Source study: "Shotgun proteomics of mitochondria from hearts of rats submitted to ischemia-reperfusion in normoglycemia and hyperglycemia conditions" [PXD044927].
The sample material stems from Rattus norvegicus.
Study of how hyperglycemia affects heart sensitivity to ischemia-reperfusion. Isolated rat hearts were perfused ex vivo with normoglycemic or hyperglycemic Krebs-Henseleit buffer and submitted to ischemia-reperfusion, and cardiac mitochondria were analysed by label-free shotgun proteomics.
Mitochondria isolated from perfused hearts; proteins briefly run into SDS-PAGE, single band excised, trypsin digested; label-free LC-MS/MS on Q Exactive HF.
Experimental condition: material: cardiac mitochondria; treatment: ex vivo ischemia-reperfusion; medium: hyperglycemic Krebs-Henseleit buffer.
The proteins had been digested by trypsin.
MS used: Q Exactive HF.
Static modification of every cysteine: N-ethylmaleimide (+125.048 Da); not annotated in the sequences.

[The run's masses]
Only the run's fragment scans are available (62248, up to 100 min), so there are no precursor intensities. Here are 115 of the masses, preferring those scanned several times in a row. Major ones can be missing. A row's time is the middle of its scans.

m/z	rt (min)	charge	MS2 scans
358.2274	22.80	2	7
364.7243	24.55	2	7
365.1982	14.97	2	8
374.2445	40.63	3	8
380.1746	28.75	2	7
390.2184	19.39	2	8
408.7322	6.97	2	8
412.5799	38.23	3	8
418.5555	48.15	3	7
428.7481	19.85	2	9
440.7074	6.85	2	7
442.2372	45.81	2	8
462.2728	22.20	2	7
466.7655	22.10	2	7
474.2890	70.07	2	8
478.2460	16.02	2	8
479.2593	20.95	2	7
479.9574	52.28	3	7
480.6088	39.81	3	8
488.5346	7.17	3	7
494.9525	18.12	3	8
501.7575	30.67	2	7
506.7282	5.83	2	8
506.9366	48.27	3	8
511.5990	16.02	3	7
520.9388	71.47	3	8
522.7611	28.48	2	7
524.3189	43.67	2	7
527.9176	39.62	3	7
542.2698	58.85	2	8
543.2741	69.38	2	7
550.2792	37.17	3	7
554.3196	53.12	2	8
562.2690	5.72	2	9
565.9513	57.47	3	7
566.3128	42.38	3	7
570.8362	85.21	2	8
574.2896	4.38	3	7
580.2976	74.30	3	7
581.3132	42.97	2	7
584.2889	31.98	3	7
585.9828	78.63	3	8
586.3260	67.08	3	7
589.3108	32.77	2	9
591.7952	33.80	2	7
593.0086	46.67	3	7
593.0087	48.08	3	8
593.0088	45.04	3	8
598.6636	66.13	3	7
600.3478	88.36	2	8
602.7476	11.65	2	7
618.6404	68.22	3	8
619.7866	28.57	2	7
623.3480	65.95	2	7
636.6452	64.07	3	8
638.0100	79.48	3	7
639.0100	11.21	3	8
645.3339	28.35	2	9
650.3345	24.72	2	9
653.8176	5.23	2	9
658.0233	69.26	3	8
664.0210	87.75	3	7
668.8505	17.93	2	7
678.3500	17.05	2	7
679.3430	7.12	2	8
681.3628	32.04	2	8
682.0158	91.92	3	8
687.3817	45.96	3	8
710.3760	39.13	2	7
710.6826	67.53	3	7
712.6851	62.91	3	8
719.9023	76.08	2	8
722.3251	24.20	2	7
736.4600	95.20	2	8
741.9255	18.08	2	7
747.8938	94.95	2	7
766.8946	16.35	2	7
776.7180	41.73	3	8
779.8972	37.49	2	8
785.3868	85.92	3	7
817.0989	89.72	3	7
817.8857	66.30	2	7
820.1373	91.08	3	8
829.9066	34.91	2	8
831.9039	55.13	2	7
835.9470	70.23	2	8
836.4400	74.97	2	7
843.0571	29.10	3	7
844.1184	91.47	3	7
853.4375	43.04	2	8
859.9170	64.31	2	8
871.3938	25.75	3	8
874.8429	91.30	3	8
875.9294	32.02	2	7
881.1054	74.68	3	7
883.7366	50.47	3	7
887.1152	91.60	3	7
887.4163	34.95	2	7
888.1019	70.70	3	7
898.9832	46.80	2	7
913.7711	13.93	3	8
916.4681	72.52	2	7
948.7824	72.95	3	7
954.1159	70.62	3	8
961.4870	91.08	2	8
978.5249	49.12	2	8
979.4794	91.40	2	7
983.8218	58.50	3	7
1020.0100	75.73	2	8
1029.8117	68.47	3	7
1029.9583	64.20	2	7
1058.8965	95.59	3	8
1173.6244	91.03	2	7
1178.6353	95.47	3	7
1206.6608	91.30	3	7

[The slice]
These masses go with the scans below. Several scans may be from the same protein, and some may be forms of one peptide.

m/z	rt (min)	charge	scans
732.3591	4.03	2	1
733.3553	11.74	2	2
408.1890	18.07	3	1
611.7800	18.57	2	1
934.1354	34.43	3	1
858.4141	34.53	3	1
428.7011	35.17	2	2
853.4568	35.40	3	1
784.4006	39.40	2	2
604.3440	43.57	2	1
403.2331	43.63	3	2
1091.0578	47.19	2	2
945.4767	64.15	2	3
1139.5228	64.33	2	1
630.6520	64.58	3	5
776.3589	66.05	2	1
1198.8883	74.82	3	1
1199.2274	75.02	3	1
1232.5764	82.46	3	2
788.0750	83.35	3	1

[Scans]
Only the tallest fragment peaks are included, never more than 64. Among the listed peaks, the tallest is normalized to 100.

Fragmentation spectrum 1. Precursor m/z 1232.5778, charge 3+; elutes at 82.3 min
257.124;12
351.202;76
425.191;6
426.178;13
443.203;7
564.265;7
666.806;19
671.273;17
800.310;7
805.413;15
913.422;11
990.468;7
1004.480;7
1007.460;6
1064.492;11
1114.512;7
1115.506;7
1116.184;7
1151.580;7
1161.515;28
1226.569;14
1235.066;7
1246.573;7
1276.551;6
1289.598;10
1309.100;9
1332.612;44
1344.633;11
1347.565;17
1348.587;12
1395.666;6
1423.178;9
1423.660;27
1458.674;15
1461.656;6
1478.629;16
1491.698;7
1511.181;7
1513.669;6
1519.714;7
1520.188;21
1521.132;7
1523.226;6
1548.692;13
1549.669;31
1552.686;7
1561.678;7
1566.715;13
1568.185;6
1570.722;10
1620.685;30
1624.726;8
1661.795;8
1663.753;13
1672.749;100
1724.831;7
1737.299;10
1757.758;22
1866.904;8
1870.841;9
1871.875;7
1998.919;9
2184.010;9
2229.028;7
Putative peptide: QQWITPFTN(deam)GDKIGCFALSEPGNGSDAGAASTTAR at M+1 [moderate]; QQWITPFTNGDKIGCFALSEPGNGSDAGAASTTAR at M+2 [very weak]
Annotated peaks for the leading candidate:
- 1332.612: y15
- 1161.515: y13-NH3
- 666.806: y15 2+
- 805.413: y9
- 1226.569: prec-NH3 3+
- 1548.692: y17
- 426.178: b3-NH3
- 257.124: b2
- 1064.492: y12
- 1344.633: b24 2+
- 1289.598: b11
- 1661.795: y18
- 990.468: y11-NH3
- 1511.181: y30-NH3 2+
- 443.203: b3
- 1519.714: y30 2+
- 1561.678: y31-NH3 2+
- 425.191: b3-H2O
- 1007.460: y11
- 1461.656: y16

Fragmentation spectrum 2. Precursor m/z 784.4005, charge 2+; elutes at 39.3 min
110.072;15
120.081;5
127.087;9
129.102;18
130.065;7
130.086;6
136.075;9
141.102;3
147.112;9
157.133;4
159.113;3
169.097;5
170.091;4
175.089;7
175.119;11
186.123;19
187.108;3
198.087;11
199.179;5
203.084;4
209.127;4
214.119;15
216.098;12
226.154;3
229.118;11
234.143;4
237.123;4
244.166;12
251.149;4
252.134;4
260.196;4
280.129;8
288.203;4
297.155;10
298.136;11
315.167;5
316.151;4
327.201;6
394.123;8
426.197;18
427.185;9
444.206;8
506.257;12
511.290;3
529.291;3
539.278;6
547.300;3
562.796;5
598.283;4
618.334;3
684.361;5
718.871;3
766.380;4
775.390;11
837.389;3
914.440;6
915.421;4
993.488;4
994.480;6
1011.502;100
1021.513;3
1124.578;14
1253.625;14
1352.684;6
Putative peptide: QSVELPETHQMLR [very strong]
Annotated peaks:
- 1011.502: y8
- 426.197: b4-H2O
- 110.072: Imm-H
- 1253.625: y10
- 1124.578: y9
- 216.098: b2
- 506.257: y8 2+
- 198.087: b2-H2O
- 775.390: prec-H2O 2+
- 229.118: internal-VE
- 298.136: b3-NH3
- 175.119: y1
- 297.155: b3-H2O
- 427.185: b4-NH3
- 444.206: b4
- 914.440: y7
- 994.480: y8-NH3
- 1352.684: y11
- 539.278: b5-H2O
- 315.167: b3
- 684.361: y5
- 169.097: internal-SV-H2O
- 562.796: y9 2+
- 316.151: internal-SVE
- 288.203: y2
- 993.488: y8-H2O
- 1021.513: b9
- 187.108: internal-SV
- 547.300: y4
- 159.113: internal-SV-CO
- 529.291: y4-H2O

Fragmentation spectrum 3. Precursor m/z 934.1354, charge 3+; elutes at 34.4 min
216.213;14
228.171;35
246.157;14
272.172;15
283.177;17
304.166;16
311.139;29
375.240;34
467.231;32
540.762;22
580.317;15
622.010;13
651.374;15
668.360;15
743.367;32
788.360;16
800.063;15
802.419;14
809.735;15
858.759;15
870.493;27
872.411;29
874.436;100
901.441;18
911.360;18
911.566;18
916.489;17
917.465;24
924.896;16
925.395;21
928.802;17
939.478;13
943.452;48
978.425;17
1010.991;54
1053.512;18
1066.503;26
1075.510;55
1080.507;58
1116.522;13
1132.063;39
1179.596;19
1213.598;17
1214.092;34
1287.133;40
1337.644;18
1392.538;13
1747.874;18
Putative peptide: VKFYIEGSEPGKQGTVHAEVEENPR [very strong]
Annotated peaks:
- 874.436: y16 2+
- 1080.507: y9
- 1075.510: y20 2+
- 1010.991: y19 2+
- 943.452: y8
- 1287.133: y23 2+
- 1132.063: y21 2+
- 228.171: b2
- 375.240: b3
- 1214.092: y22 2+ M+1
- 743.367: y6
- 872.411: y7
- 311.139: internal-FY
- 1066.503: y20-H2O 2+
- 540.762: y9 2+
- 1179.596: y10
- 1053.512: b9
- 1337.644: y12
- 1747.874: y16
- 1213.598: y22 2+
- 283.177: internal-PGK
- 272.172: y2
- 668.360: b12 2+
- 802.419: b15-H2O 2+

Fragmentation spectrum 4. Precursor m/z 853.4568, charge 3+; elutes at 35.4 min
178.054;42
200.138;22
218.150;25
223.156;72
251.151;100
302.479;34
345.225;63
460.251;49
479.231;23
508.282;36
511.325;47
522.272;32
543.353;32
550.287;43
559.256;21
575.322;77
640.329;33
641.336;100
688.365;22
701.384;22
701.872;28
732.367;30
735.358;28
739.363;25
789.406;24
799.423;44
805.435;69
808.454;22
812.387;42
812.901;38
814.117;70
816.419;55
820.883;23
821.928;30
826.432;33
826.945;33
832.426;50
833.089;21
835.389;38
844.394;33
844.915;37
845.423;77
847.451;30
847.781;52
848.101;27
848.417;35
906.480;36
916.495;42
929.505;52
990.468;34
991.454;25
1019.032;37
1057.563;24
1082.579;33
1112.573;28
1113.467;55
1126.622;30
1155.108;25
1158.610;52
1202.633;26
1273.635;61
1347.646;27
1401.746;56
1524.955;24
Putative peptide: none found

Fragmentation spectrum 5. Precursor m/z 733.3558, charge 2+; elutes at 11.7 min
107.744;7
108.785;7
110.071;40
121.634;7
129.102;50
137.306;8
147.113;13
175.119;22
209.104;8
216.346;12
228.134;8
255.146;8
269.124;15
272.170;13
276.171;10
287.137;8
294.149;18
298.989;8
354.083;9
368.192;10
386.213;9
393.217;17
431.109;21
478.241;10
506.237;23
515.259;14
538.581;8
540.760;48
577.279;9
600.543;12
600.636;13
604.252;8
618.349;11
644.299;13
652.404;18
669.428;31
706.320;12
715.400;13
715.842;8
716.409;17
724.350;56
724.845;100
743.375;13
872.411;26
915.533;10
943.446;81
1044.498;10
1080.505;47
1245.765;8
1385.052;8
Against scan 3, this peptide measures about 1334.69 Da lighter. Shared peaks include scan 3's y2, y6, y7 and y8.
Putative peptide: QGTVHAEVEENPR [very strong]
Annotated peaks:
- 724.845: prec-NH3 2+
- 943.446: y8
- 724.350: prec-H2O 2+
- 540.760: b10 2+
- 1080.505: b10
- 110.071: Imm-H
- 872.411: y7
- 506.237: b5-NH3
- 175.119: y1
- 269.124: b3-H2O
- 515.259: y4
- 644.299: y5
- 743.375: y6
- 272.170: y2
- 706.320: b7-NH3
- 368.192: b4-H2O
- 386.213: y3
- 577.279: b6-NH3
- 209.104: internal-HA
- 255.146: y2-NH3
- 287.137: b3

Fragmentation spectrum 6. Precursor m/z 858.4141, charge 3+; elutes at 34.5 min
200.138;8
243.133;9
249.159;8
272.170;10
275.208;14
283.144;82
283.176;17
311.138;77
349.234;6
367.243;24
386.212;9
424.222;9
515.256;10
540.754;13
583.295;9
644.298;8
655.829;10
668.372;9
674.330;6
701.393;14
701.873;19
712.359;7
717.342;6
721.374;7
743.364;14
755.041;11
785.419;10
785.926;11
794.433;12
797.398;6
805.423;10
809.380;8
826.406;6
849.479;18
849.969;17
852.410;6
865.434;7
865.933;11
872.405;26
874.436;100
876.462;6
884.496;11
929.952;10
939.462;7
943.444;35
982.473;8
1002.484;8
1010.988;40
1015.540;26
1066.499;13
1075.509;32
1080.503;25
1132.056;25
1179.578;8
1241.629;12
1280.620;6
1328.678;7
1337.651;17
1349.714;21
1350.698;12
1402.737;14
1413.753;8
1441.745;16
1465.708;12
Relative to scan 3, the neutral mass is about 227.16 Da lighter. Recurring here: scan 3's y9, y9 2+, y10, y12, y16 2+, y19 2+, y20 2+ and y21 2+.
Putative peptide: FYIEGSEPGKQGTVHAEVEENPR [very strong]
Annotated peaks:
- 874.436: y16 2+
- 283.144: a2
- 311.138: b2
- 1010.988: y19 2+
- 943.444: y8
- 1075.509: y20 2+
- 872.405: y7
- 1132.056: y21 2+
- 1080.503: y9
- 283.176: internal-PGK
- 1337.651: y12
- 743.364: y6
- 540.754: y9 2+
- 1066.499: y20-H2O 2+
- 1465.708: y13
- 865.933: y16-NH3 2+
- 929.952: y17-H2O 2+
- 272.170: y2
- 515.256: y4
- 243.133: internal-IE
- 386.212: y3
- 424.222: b3
- 1179.578: y10
- 644.298: y5
- 982.473: y18 2+
- 865.434: y16-H2O 2+
- 717.342: y20 3+
- 852.410: prec-H2O 3+
- 1280.620: y11
- 797.398: y14 2+
Probably co-isolated: LPRPPPPEMPESLKK, 2+, precursor 858.49. Ions: y2 275.208, b3 367.243, b8 884.496, b9 1015.540, b11 1241.629, y12 1349.714, b13 1441.745

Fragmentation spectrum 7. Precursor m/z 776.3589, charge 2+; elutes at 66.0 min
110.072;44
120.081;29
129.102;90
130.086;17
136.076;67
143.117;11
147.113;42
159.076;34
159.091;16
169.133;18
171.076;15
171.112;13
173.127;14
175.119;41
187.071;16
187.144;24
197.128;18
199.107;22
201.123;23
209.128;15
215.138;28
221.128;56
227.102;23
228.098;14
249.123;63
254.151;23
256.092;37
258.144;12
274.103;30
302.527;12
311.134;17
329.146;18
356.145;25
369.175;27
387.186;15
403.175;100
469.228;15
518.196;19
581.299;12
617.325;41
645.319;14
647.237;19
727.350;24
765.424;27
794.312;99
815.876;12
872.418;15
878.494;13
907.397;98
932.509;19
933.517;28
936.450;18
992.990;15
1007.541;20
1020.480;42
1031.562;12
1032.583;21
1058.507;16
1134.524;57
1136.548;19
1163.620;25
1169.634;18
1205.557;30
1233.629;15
Putative peptide: ASSTANLIFEDCR [very strong]
Annotated peaks:
- 403.175: y2
- 794.312: y5
- 907.397: y6
- 1134.524: y8
- 1020.480: y7
- 175.119: y1
- 617.325: a7
- 159.076: b2
- 1205.557: y9
- 120.081: Imm-F
- 518.196: y3
- 647.237: y4
- 329.146: b4-H2O
- 228.098: b3-H2O
- 645.319: b7

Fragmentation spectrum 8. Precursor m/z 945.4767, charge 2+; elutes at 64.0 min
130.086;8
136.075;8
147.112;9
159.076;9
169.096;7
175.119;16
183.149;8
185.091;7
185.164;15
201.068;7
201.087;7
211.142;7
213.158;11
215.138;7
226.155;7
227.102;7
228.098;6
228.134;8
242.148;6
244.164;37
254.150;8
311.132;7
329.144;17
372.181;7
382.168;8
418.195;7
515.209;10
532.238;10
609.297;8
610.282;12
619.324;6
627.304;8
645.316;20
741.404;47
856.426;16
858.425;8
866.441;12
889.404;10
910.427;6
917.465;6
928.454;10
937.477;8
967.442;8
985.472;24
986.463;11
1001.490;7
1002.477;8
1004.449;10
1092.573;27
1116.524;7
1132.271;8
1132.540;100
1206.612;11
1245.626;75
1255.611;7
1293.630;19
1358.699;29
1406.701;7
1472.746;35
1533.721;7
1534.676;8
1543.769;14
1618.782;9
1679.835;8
Compared with scan 7, the neutral mass is about 338.24 Da heavier. Recurring here: that scan's b2 and b7. Shifted by that mass: scan 7's y2 to 741.404 (y5 here), y3 to 856.426 (y6 here), y4 to 985.472 (y7 here), y5 to 1132.540 (y8 here), y6 to 1245.626 (y9 here).
Putative peptide: ASSTANLIFEDCRIPK [very strong]
Annotated peaks:
- 1132.540: y8
- 1245.626: y9
- 741.404: y5
- 244.164: y2
- 1472.746: y11
- 1358.699: y10
- 985.472: y7
- 645.316: b7
- 329.144: b4-H2O
- 856.426: y6
- 1543.769: y12
- 866.441: y14 2+
- 515.209: b6-NH3
- 532.238: b6
- 147.112: y1
- 159.076: b2
- 183.149: internal-IP-CO
- 228.134: internal-NL
- 627.304: b7-H2O
- 130.086: y1-NH3
- 226.155: y2-H2O
- 418.195: b5
- 211.142: internal-IP
- 228.098: b3-H2O

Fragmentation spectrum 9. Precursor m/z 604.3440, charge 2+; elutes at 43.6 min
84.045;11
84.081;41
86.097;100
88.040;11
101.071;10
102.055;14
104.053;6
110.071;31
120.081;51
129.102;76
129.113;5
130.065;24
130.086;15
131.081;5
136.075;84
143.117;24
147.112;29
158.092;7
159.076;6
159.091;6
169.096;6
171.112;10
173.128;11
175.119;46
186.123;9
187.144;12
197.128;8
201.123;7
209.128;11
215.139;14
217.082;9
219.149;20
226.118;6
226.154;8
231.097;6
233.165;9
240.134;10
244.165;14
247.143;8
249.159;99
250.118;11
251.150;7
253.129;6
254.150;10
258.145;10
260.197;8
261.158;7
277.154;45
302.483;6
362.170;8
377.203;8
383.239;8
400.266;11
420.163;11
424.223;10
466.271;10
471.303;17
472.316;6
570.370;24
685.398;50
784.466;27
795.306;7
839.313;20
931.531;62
Putative peptide: YIFVDVAPKR [very strong]
Annotated peaks:
- 86.097: Imm-L/I
- 249.159: a2
- 136.075: Imm-Y
- 931.531: y8
- 120.081: Imm-F
- 685.398: y6
- 175.119: y1
- 277.154: b2
- 84.081: Imm-K-NH3
- 784.466: y7
- 570.370: y5
- 143.117: internal-VA-CO
- 219.149: internal-FV-CO
- 471.303: y4
- 400.266: y3
- 88.040: Imm-D
- 466.271: y8 2+
- 171.112: internal-VA
- 424.223: b3
- 233.165: internal-IF-CO
- 247.143: internal-FV
- 383.239: y3-NH3
- 226.154: internal-PK
- 362.170: internal-FVD
- 158.092: y1-NH3
- 261.158: internal-IF
- 169.096: internal-AP
- 129.113: Imm-R

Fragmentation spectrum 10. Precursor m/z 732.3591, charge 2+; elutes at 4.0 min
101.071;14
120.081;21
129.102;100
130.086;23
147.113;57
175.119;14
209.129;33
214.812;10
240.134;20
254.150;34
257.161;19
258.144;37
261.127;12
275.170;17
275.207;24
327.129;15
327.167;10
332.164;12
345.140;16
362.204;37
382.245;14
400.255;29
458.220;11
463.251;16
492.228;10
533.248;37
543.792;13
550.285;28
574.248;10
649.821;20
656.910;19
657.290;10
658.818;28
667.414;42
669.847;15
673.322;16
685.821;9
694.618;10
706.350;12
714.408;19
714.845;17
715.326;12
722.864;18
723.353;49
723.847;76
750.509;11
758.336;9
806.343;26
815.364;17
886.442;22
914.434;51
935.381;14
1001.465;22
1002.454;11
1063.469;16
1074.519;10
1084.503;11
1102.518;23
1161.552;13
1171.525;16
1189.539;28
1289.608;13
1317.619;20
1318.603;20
Putative peptide: NQREETGVSTSQK [very strong]
Annotated peaks:
- 129.102: y1-H2O
- 723.847: prec-NH3 2+
- 147.113: y1
- 914.434: b8
- 723.353: prec-H2O 2+
- 533.248: y10 2+
- 362.204: y3
- 258.144: y2-NH3
- 550.285: y5
- 1189.539: b11
- 130.086: y1-NH3
- 1102.518: b10
- 1001.465: b9
- 886.442: a8
- 1317.619: b12
- 257.161: y2-H2O
- 815.364: b7
- 275.170: y2
- 463.251: y4
- 1171.525: b11-H2O
- 101.071: Imm-Q
- 1161.552: a11
- 1289.608: a12
- 1084.503: b10-H2O
- 657.290: b5
- 492.228: b9-H2O 2+
- 1074.519: a10
- 758.336: b6

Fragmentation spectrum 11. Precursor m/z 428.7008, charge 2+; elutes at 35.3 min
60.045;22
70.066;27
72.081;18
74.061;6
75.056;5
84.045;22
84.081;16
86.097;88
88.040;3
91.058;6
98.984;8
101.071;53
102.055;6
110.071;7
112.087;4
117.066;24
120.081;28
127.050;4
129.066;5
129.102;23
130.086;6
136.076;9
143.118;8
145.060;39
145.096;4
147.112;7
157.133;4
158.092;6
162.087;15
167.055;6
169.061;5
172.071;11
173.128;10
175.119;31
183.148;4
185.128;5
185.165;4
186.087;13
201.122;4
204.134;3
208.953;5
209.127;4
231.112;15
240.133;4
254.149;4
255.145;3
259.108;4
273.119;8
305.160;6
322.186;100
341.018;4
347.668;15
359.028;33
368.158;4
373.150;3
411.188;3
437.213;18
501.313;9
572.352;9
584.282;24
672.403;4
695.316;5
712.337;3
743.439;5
Putative peptide: SGQFDFR [very strong]
Annotated peaks:
- 322.186: y2
- 101.071: Imm-Q
- 145.060: b2
- 175.119: y1
- 120.081: Imm-F
- 117.066: a2
- 584.282: y4
- 84.045: Imm-Q-NH3
- 60.045: a1
- 437.213: y3
- 347.668: y5-H2O 2+
- 273.119: b3
- 158.092: y1-NH3
- 305.160: y2-NH3
- 695.316: y5-NH3
- 127.050: b2-H2O
- 112.087: Imm-R-NH3
- 712.337: y5
- 88.040: Imm-D

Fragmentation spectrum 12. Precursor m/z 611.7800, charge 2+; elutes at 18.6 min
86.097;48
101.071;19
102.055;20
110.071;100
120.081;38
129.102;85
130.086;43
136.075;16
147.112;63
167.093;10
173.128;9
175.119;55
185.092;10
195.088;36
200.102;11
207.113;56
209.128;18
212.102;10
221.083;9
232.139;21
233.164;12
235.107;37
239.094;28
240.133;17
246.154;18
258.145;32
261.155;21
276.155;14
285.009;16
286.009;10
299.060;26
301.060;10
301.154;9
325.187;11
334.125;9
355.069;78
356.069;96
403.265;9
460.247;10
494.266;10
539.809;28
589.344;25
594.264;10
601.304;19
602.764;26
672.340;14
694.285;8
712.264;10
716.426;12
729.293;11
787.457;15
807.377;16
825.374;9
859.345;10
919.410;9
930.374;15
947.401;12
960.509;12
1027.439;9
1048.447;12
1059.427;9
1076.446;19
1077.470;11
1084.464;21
Putative peptide: QTCRDFAEK [strong]
Annotated peaks:
- 129.102: y1-H2O
- 147.112: y1
- 130.086: y1-NH3
- 120.081: Imm-F
- 258.145: y2-H2O
- 102.055: Imm-E
- 101.071: a1
- 1076.446: b8
- 930.374: b7-NH3
- 276.155: y2
- 947.401: b7
- 1048.447: a8
- 729.293: b5
- 1077.470: y8-NH3
- 712.264: b5-NH3
- 212.102: b2-H2O
- 859.345: b6-NH3
- 919.410: a7
- 1059.427: b8-NH3

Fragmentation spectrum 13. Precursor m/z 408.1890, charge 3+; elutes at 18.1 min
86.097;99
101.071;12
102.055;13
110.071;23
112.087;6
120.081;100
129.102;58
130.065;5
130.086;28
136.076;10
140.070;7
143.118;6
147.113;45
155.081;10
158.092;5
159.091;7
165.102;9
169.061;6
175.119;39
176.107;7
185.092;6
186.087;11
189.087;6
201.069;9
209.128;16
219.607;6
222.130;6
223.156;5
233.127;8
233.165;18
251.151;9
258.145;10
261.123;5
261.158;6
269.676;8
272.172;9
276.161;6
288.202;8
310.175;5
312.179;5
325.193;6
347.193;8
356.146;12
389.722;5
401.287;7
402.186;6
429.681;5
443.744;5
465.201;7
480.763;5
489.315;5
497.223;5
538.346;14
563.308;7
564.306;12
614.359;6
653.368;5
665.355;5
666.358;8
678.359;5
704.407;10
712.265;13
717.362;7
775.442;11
Putative peptide: QTCRDFAEK [strong]
Annotated peaks:
- 120.081: Imm-F
- 129.102: y1-H2O
- 147.113: y1
- 130.086: y1-NH3
- 102.055: Imm-E
- 712.265: b5-NH3
- 356.146: b5-H2O 2+
- 101.071: a1
- 258.145: y2-H2O
- 347.193: y3
- 465.201: b7-H2O 2+
- 112.087: Imm-R-NH3
- 402.186: prec-H2O 3+
- 429.681: b6-H2O 2+
- 497.223: y7 2+

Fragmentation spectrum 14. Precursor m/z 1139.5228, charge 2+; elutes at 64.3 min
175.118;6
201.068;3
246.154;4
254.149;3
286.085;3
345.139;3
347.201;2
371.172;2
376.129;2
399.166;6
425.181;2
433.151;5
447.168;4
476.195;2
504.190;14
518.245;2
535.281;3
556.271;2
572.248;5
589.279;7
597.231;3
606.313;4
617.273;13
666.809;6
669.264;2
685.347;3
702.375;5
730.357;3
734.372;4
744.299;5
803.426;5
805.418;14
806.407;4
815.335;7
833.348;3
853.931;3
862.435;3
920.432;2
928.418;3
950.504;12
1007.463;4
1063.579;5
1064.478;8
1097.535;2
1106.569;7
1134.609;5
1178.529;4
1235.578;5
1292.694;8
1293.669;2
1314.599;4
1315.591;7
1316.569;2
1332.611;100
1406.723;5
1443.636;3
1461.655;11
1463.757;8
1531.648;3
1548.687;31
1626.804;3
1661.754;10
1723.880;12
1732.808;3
Putative peptide: IGCFALSEPGNGSDAGAASTTAR [very strong]
Annotated peaks:
- 1332.611: y15
- 1548.687: y17
- 805.418: y9
- 504.190: internal-GCFA
- 617.273: b5
- 1461.655: y16
- 1661.754: y18
- 1064.478: y12
- 1315.591: y15-NH3
- 589.279: a5
- 666.809: y15 2+
- 399.166: b3
- 175.118: y1
- 433.151: internal-GCF
- 1235.578: y14
- 447.168: internal-CFA
- 246.154: y2
- 1314.599: y15-H2O
- 734.372: y8
- 1007.463: y11
- 606.313: y6
- 1178.529: y13
- 535.281: y5
- 1531.648: y17-NH3
- 1732.808: y19
- 730.357: b6
- 1443.636: y16-H2O
- 286.085: internal-GC
- 928.418: b8-H2O
- 376.129: internal-CF
- 371.172: a3
- 920.432: y10
- 347.201: y3
- 518.245: y5-NH3
Probably co-isolated: IVNDNPYGNGTAIFTTNGAIAR, 2+, precursor 1140.08. Ions: b5 556.271, y9 950.504, y10 1063.579, y13 1292.694, y14 1406.723, y15 1463.757, y16 1626.804

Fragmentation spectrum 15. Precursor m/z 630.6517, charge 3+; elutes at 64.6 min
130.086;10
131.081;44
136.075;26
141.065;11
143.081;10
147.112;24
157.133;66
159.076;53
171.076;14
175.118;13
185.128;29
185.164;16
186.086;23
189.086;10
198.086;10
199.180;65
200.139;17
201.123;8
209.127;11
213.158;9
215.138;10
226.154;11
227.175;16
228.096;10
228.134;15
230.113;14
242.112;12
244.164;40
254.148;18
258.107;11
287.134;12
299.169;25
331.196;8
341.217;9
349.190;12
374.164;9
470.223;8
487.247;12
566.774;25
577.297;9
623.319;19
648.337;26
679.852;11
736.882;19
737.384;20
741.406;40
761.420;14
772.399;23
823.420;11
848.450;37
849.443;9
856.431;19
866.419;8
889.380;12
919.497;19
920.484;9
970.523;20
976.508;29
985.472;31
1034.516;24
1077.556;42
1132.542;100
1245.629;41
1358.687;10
Same neutral mass as scan 8, at another charge. Recurring here: scan 8's b2, y1, y2, y5, y6, y7, y8 and y9.
Putative peptide: ASSTANLIFEDCRIPK [very strong]
Annotated peaks:
- 1132.542: y8
- 199.180: internal-LI-CO
- 159.076: b2
- 131.081: a2
- 1245.629: y9
- 741.406: y5
- 244.164: y2
- 985.472: y7
- 299.169: internal-ANL
- 566.774: y8 2+
- 1034.516: b10
- 147.112: y1
- 186.086: internal-AN
- 772.399: y12 2+
- 737.384: y11 2+ M+1
- 736.882: y11 2+
- 623.319: y9 2+
- 856.431: y6
- 200.139: internal-NL-CO
- 227.175: internal-LI
- 228.134: internal-NL
- 171.076: internal-ST-H2O
- 287.134: internal-TAN
- 679.852: y10 2+
- 141.065: b2-H2O
- 226.154: y2-H2O
- 228.096: b3-H2O
- 189.086: internal-ST
- 130.086: y1-NH3
- 374.164: internal-STAN
- 341.217: internal-NLI
Probably co-isolated: AITGASLADIMAK, 2+, precursor 631.34. Ions: b2 185.128, y3 349.190, y5 577.297, y6 648.337, y7 761.420, y8 848.450, y10 976.508, y11 1077.556

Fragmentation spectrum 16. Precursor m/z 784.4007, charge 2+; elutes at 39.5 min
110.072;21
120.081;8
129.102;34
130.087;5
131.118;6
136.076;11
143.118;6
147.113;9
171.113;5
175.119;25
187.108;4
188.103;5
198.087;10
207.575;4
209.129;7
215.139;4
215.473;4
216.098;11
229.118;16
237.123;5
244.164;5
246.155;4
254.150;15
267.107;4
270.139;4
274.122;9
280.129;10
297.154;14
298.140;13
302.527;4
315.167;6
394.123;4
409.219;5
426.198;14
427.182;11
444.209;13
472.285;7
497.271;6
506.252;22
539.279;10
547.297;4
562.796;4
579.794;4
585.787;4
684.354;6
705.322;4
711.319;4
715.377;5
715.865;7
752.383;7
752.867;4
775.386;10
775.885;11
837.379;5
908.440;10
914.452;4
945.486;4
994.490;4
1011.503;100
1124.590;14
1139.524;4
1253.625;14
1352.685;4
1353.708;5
Same precursor as scan 2 and at about the same time. Shared peaks include scan 2's y5, y7, y8, y8 2+, y9, y9 2+, y10 and y11.
Putative peptide: QSVELPETHQMLR [very strong]
Annotated peaks:
- 1011.503: y8
- 175.119: y1
- 506.252: y8 2+
- 110.072: Imm-H
- 229.118: internal-VE
- 1253.625: y10
- 297.154: b3-H2O
- 426.198: b4-H2O
- 1124.590: y9
- 444.209: b4
- 298.140: b3-NH3
- 216.098: b2
- 775.885: prec-NH3 2+
- 427.182: b4-NH3
- 775.386: prec-H2O 2+
- 198.087: b2-H2O
- 539.279: b5-H2O
- 684.354: y5
- 315.167: b3
- 188.103: a2
- 562.796: y9 2+
- 914.452: y7
- 187.108: internal-SV
- 994.490: y8-NH3
- 1352.685: y11
- 547.297: y4

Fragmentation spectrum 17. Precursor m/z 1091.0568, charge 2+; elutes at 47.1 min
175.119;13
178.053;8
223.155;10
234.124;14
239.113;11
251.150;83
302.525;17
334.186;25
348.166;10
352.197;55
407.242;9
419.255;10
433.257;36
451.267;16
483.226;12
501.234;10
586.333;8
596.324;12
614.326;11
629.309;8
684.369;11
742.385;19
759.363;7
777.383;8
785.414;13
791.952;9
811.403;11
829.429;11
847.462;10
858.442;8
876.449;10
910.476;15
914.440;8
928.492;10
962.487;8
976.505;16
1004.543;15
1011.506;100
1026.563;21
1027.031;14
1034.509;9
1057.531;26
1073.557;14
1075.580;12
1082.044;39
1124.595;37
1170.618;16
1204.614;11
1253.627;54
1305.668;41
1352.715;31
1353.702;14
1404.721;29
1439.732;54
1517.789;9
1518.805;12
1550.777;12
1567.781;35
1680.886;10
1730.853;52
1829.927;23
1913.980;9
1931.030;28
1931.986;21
Compared with scan 16, the neutral mass is about 613.31 Da heavier. Recurring here: that scan's y1, y5, y7, y8, y9 and y10. Moved by the same mass: that scan's b2 to 829.429 (b7 here), b3 to 928.492 (b8 here), b4 to 1057.531 (b9 here).
Putative peptide: LHTVYQSVELPETHQMLR [very strong]
Annotated peaks:
- 1011.506: y8
- 251.150: b2
- 352.197: b3
- 1253.627: y10
- 1439.732: y12
- 1730.853: y14
- 1082.044: prec-H2O 2+
- 1124.595: y9
- 433.257: b4-H2O
- 1567.781: y13
- 1352.715: y11
- 1057.531: b9
- 334.186: b3-H2O
- 1829.927: y15
- 742.385: b6
- 451.267: b4
- 1170.618: b10
- 910.476: b8-H2O
- 785.414: y6
- 175.119: y1
- 1550.777: y13-NH3
- 596.324: b5-H2O
- 684.369: y5
- 239.113: internal-HT
- 614.326: b5
- 829.429: b7
- 811.403: b7-H2O
- 928.492: b8
- 223.155: a2
- 1034.509: y17 2+
- 1913.980: y16-NH3
- 586.333: a5
- 914.440: y7

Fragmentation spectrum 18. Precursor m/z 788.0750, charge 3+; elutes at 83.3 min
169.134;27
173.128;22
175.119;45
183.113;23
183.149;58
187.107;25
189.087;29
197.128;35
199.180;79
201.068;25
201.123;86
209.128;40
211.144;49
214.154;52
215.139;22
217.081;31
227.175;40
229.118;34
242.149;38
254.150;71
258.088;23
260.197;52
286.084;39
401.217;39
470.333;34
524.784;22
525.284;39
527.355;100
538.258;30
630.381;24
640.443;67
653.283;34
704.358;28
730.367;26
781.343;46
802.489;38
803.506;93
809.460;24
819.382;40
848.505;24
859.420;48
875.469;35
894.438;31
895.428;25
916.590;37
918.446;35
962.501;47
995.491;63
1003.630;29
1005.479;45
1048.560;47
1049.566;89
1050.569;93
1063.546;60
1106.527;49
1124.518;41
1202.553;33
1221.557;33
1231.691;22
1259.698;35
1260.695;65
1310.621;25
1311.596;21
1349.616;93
Putative peptide: GCASTGVIMSVNNSLYLGPILK [strong]
Annotated peaks:
- 527.355: y5
- 803.506: y7
- 640.443: y6
- 260.197: y2
- 286.084: b2
- 916.590: y8
- 470.333: y4
- 1003.630: y9
- 258.088: a2
- 1231.691: y11

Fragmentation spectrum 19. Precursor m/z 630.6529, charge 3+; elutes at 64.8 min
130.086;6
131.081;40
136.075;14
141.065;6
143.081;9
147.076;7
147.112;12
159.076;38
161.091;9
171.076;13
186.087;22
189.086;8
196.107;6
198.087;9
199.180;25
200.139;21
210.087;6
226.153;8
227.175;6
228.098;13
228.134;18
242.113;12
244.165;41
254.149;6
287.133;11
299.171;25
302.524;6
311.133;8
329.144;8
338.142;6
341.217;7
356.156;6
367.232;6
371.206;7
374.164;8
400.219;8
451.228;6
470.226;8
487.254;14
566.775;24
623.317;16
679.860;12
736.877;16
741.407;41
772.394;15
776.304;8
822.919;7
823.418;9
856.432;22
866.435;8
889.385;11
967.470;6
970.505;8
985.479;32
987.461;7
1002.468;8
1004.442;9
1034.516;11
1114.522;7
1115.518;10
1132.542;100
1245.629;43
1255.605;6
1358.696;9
The same neutral mass as scan 8, in a different charge state. Shared peaks include that scan's y2, y5, y6, y7, y8, y9, y10 and y14 2+.
Putative peptide: ASSTANLIFEDCRIPK [very strong]
Annotated peaks:
- 1132.542: y8
- 1245.629: y9
- 244.165: y2
- 741.407: y5
- 131.081: a2
- 159.076: b2
- 985.479: y7
- 199.180: internal-LI-CO
- 299.171: internal-ANL
- 566.775: y8 2+
- 856.432: y6
- 186.087: internal-AN
- 200.139: internal-NL-CO
- 228.134: internal-NL
- 623.317: y9 2+
- 736.877: y11 2+
- 772.394: y12 2+
- 228.098: b3-H2O
- 171.076: internal-ST-H2O
- 147.112: y1
- 679.860: y10 2+
- 287.133: internal-TAN
- 1034.516: b10
- 1115.518: y8-NH3
- 823.418: y13 2+ M+1
- 1358.696: y10
- 161.091: internal-ST-CO
- 329.144: b4-H2O
- 189.086: internal-ST
- 400.219: internal-TANL
- 226.153: y2-H2O
- 374.164: internal-STAN
- 866.435: y14 2+
- 822.919: y13 2+
- 341.217: internal-NLI
- 371.206: y5 2+
- 1114.522: y8-H2O
- 141.065: b2-H2O
- 227.175: internal-LI
- 130.086: y1-NH3
- 967.470: y7-H2O

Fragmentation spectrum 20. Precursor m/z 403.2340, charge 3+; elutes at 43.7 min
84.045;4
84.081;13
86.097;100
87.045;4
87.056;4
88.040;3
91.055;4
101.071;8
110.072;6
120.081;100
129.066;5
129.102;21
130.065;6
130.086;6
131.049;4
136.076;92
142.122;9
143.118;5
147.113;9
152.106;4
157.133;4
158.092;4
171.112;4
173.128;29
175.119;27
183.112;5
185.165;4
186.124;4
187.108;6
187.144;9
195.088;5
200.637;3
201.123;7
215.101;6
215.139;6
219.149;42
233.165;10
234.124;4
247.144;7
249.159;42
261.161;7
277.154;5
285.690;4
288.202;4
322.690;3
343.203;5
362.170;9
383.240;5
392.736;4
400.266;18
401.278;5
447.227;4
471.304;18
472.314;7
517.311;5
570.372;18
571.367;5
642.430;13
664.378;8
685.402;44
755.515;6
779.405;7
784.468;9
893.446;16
Same neutral mass as scan 9, at another charge and at about the same time. Recurring here: scan 9's b2, y1, y3, y4, y5, y6 and y7.
Putative peptide: YIFVDVAPKR [very strong]
Annotated peaks:
- 120.081: Imm-F
- 86.097: Imm-L/I
- 136.076: Imm-Y
- 685.402: y6
- 249.159: a2
- 219.149: internal-FV-CO
- 175.119: y1
- 471.304: y4
- 570.372: y5
- 400.266: y3
- 84.081: Imm-K-NH3
- 233.165: internal-IF-CO
- 362.170: internal-FVD
- 784.468: y7
- 247.144: internal-FV
- 261.161: internal-IF
- 187.108: internal-VD-CO
- 215.101: internal-VD
- 143.118: internal-VA-CO
- 383.240: y3-NH3
- 343.203: y6 2+
- 277.154: b2
- 158.092: y1-NH3
- 285.690: y5 2+
- 171.112: internal-VA
- 392.736: y7 2+
- 88.040: Imm-D
- 200.637: y3 2+
Probably co-isolated: LTVNDFVRDK, 3+, precursor 402.89. Ions: y1 147.113, b2 215.139, y4 517.311, y5 664.378, y6 779.405, y7 893.446

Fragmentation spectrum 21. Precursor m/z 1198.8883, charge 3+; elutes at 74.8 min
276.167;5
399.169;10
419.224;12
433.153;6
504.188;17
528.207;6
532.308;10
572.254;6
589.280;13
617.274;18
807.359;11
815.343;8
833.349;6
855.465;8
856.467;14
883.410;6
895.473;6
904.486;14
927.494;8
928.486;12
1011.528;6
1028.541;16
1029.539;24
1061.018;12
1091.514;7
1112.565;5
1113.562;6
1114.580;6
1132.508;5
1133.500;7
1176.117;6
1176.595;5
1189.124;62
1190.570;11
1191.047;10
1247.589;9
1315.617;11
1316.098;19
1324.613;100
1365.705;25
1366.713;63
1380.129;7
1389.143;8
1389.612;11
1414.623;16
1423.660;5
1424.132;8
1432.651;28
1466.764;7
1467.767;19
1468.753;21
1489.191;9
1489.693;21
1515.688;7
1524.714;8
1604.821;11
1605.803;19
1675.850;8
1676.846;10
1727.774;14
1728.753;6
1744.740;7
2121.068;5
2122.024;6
Putative peptide: IGCFALSEPGNGSDAGAASTTAREEGDSWVLNGTK at M+1 [strong]
Annotated peaks:
- 1324.613: y27 2+
- 1432.651: y29 2+
- 1489.693: y30 2+ M+1
- 1316.098: y27-NH3 2+
- 617.274: b5
- 504.188: internal-GCFA
- 904.486: y8
- 589.280: a5
- 419.224: y4
- 1061.018: y21 2+
- 1315.617: y27-H2O 2+
- 1190.570: y24 2+
- 532.308: y5
- 399.169: b3
- 1489.191: y30 2+
- 1247.589: y25 2+
- 1524.714: y31 2+
- 1424.132: y29-NH3 2+
- 1389.143: y28 2+
- 1515.688: y31-H2O 2+
- 1380.129: y28-H2O 2+
- 433.153: internal-GCF
- 528.207: internal-PGNGSD
- 1423.660: y29-H2O 2+

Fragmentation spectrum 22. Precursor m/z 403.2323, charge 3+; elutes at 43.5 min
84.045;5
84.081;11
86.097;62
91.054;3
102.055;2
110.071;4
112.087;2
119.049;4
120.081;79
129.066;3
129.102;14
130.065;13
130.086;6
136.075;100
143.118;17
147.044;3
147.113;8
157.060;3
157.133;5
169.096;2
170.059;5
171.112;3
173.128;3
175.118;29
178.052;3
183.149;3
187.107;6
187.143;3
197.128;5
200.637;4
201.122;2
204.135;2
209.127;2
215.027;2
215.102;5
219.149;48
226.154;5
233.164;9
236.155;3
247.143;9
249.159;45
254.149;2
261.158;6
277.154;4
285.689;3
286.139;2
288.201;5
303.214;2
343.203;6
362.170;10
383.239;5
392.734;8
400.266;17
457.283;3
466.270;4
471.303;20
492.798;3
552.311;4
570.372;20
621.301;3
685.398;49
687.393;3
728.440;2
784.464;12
Same neutral mass as scan 9, at another charge and at about the same time. Recurring here: that scan's b2, y1, y3, y4, y5, y6, y7 and y8 2+.
Putative peptide: YIFVDVAPKR [very strong]
Annotated peaks:
- 136.075: Imm-Y
- 120.081: Imm-F
- 86.097: Imm-L/I
- 685.398: y6
- 219.149: internal-FV-CO
- 249.159: a2
- 175.118: y1
- 570.372: y5
- 471.303: y4
- 400.266: y3
- 143.118: internal-VA-CO
- 784.464: y7
- 84.081: Imm-K-NH3
- 362.170: internal-FVD
- 247.143: internal-FV
- 233.164: internal-IF-CO
- 392.734: y7 2+
- 187.107: internal-VD-CO
- 343.203: y6 2+
- 261.158: internal-IF
- 215.102: internal-VD
- 226.154: internal-PK
- 383.239: y3-NH3
- 200.637: y3 2+
- 277.154: b2
- 466.270: y8 2+
- 285.689: y5 2+
- 171.112: internal-VA
- 236.155: y4 2+
- 286.139: internal-DVA
- 303.214: y2
- 169.096: internal-AP
- 112.087: Imm-R-NH3

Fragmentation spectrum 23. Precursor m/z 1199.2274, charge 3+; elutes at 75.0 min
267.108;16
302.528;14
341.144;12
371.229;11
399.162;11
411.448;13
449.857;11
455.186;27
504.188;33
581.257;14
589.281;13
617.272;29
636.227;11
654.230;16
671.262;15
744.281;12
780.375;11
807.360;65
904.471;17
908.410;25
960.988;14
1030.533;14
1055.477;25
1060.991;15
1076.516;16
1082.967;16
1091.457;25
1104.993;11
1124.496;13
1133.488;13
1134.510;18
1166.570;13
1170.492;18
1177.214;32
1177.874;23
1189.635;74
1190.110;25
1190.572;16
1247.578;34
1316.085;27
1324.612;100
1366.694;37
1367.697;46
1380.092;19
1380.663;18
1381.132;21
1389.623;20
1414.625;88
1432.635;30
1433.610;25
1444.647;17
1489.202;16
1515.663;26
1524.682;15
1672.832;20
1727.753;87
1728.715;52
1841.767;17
Putative peptide: IGCFALSEPGNGSDAGAASTTAREEGDSWVLNGTK at M+2 [strong]
Annotated peaks:
- 1324.612: y27 2+
- 1247.578: y25 2+
- 504.188: internal-GCFA
- 1432.635: y29 2+
- 617.272: b5
- 1316.085: y27-NH3 2+
- 1515.663: y31-H2O 2+
- 1380.092: b28-H2O 2+
- 904.471: y8
- 1190.572: y24 2+
- 1076.516: y10
- 1489.202: y30 2+
- 1060.991: y21 2+
- 1524.682: y31 2+
- 399.162: b3

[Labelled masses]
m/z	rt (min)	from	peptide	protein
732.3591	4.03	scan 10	NQREETGVSTSQK	Timm21
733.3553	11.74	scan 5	QGTVHAEVEENPR	Timm21
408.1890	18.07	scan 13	QTCRDFAEK	Acads
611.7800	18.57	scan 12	QTCRDFAEK	Acads
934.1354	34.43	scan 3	VKFYIEGSEPGKQGTVHAEVEENPR	Timm21
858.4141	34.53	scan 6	FYIEGSEPGKQGTVHAEVEENPR	Timm21
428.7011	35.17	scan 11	SGQFDFR	Timm21
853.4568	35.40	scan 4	unknown	-
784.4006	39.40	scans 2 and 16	QSVELPETHQMLR	Acads
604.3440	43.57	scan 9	YIFVDVAPKR	Timm21
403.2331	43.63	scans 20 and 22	YIFVDVAPKR	Timm21
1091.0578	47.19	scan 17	LHTVYQSVELPETHQMLR	Acads
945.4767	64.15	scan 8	ASSTANLIFEDCRIPK	Acads
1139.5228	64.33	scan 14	IGCFALSEPGNGSDAGAASTTAR	Acads
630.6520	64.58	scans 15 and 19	ASSTANLIFEDCRIPK	Acads
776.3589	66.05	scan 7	ASSTANLIFEDCR	Acads
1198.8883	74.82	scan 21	IGCFALSEPGNGSDAGAASTTAREEGDSWVLNGTK at M+1	Acads
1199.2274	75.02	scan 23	IGCFALSEPGNGSDAGAASTTAREEGDSWVLNGTK at M+2	Acads
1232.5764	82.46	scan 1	QQWITPFTN(deam)GDKIGCFALSEPGNGSDAGAASTTAR at M+1 (uncertain)	Acads
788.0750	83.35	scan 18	GCASTGVIMSVNNSLYLGPILK	Acads

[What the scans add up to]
- Scans 1, 2, 7, 8, 12, 13, 14, 15, 16, 17, 18, 19, 21 and 23: 9 peptides of Short-chain specific acyl-CoA dehydrogenase, mitochondrial (Acads, P15651). These scans cover residues 25-51, 108-129, 137-183 and 235-250 of its 412 residues.
- Scans 3, 5, 6, 9, 10, 11, 20 and 22: 6 peptides of Mitochondrial import inner membrane translocase subunit Tim21 (Timm21, Q5U2X7). These scans cover residues 87-99 and 192-233 of its 245 residues.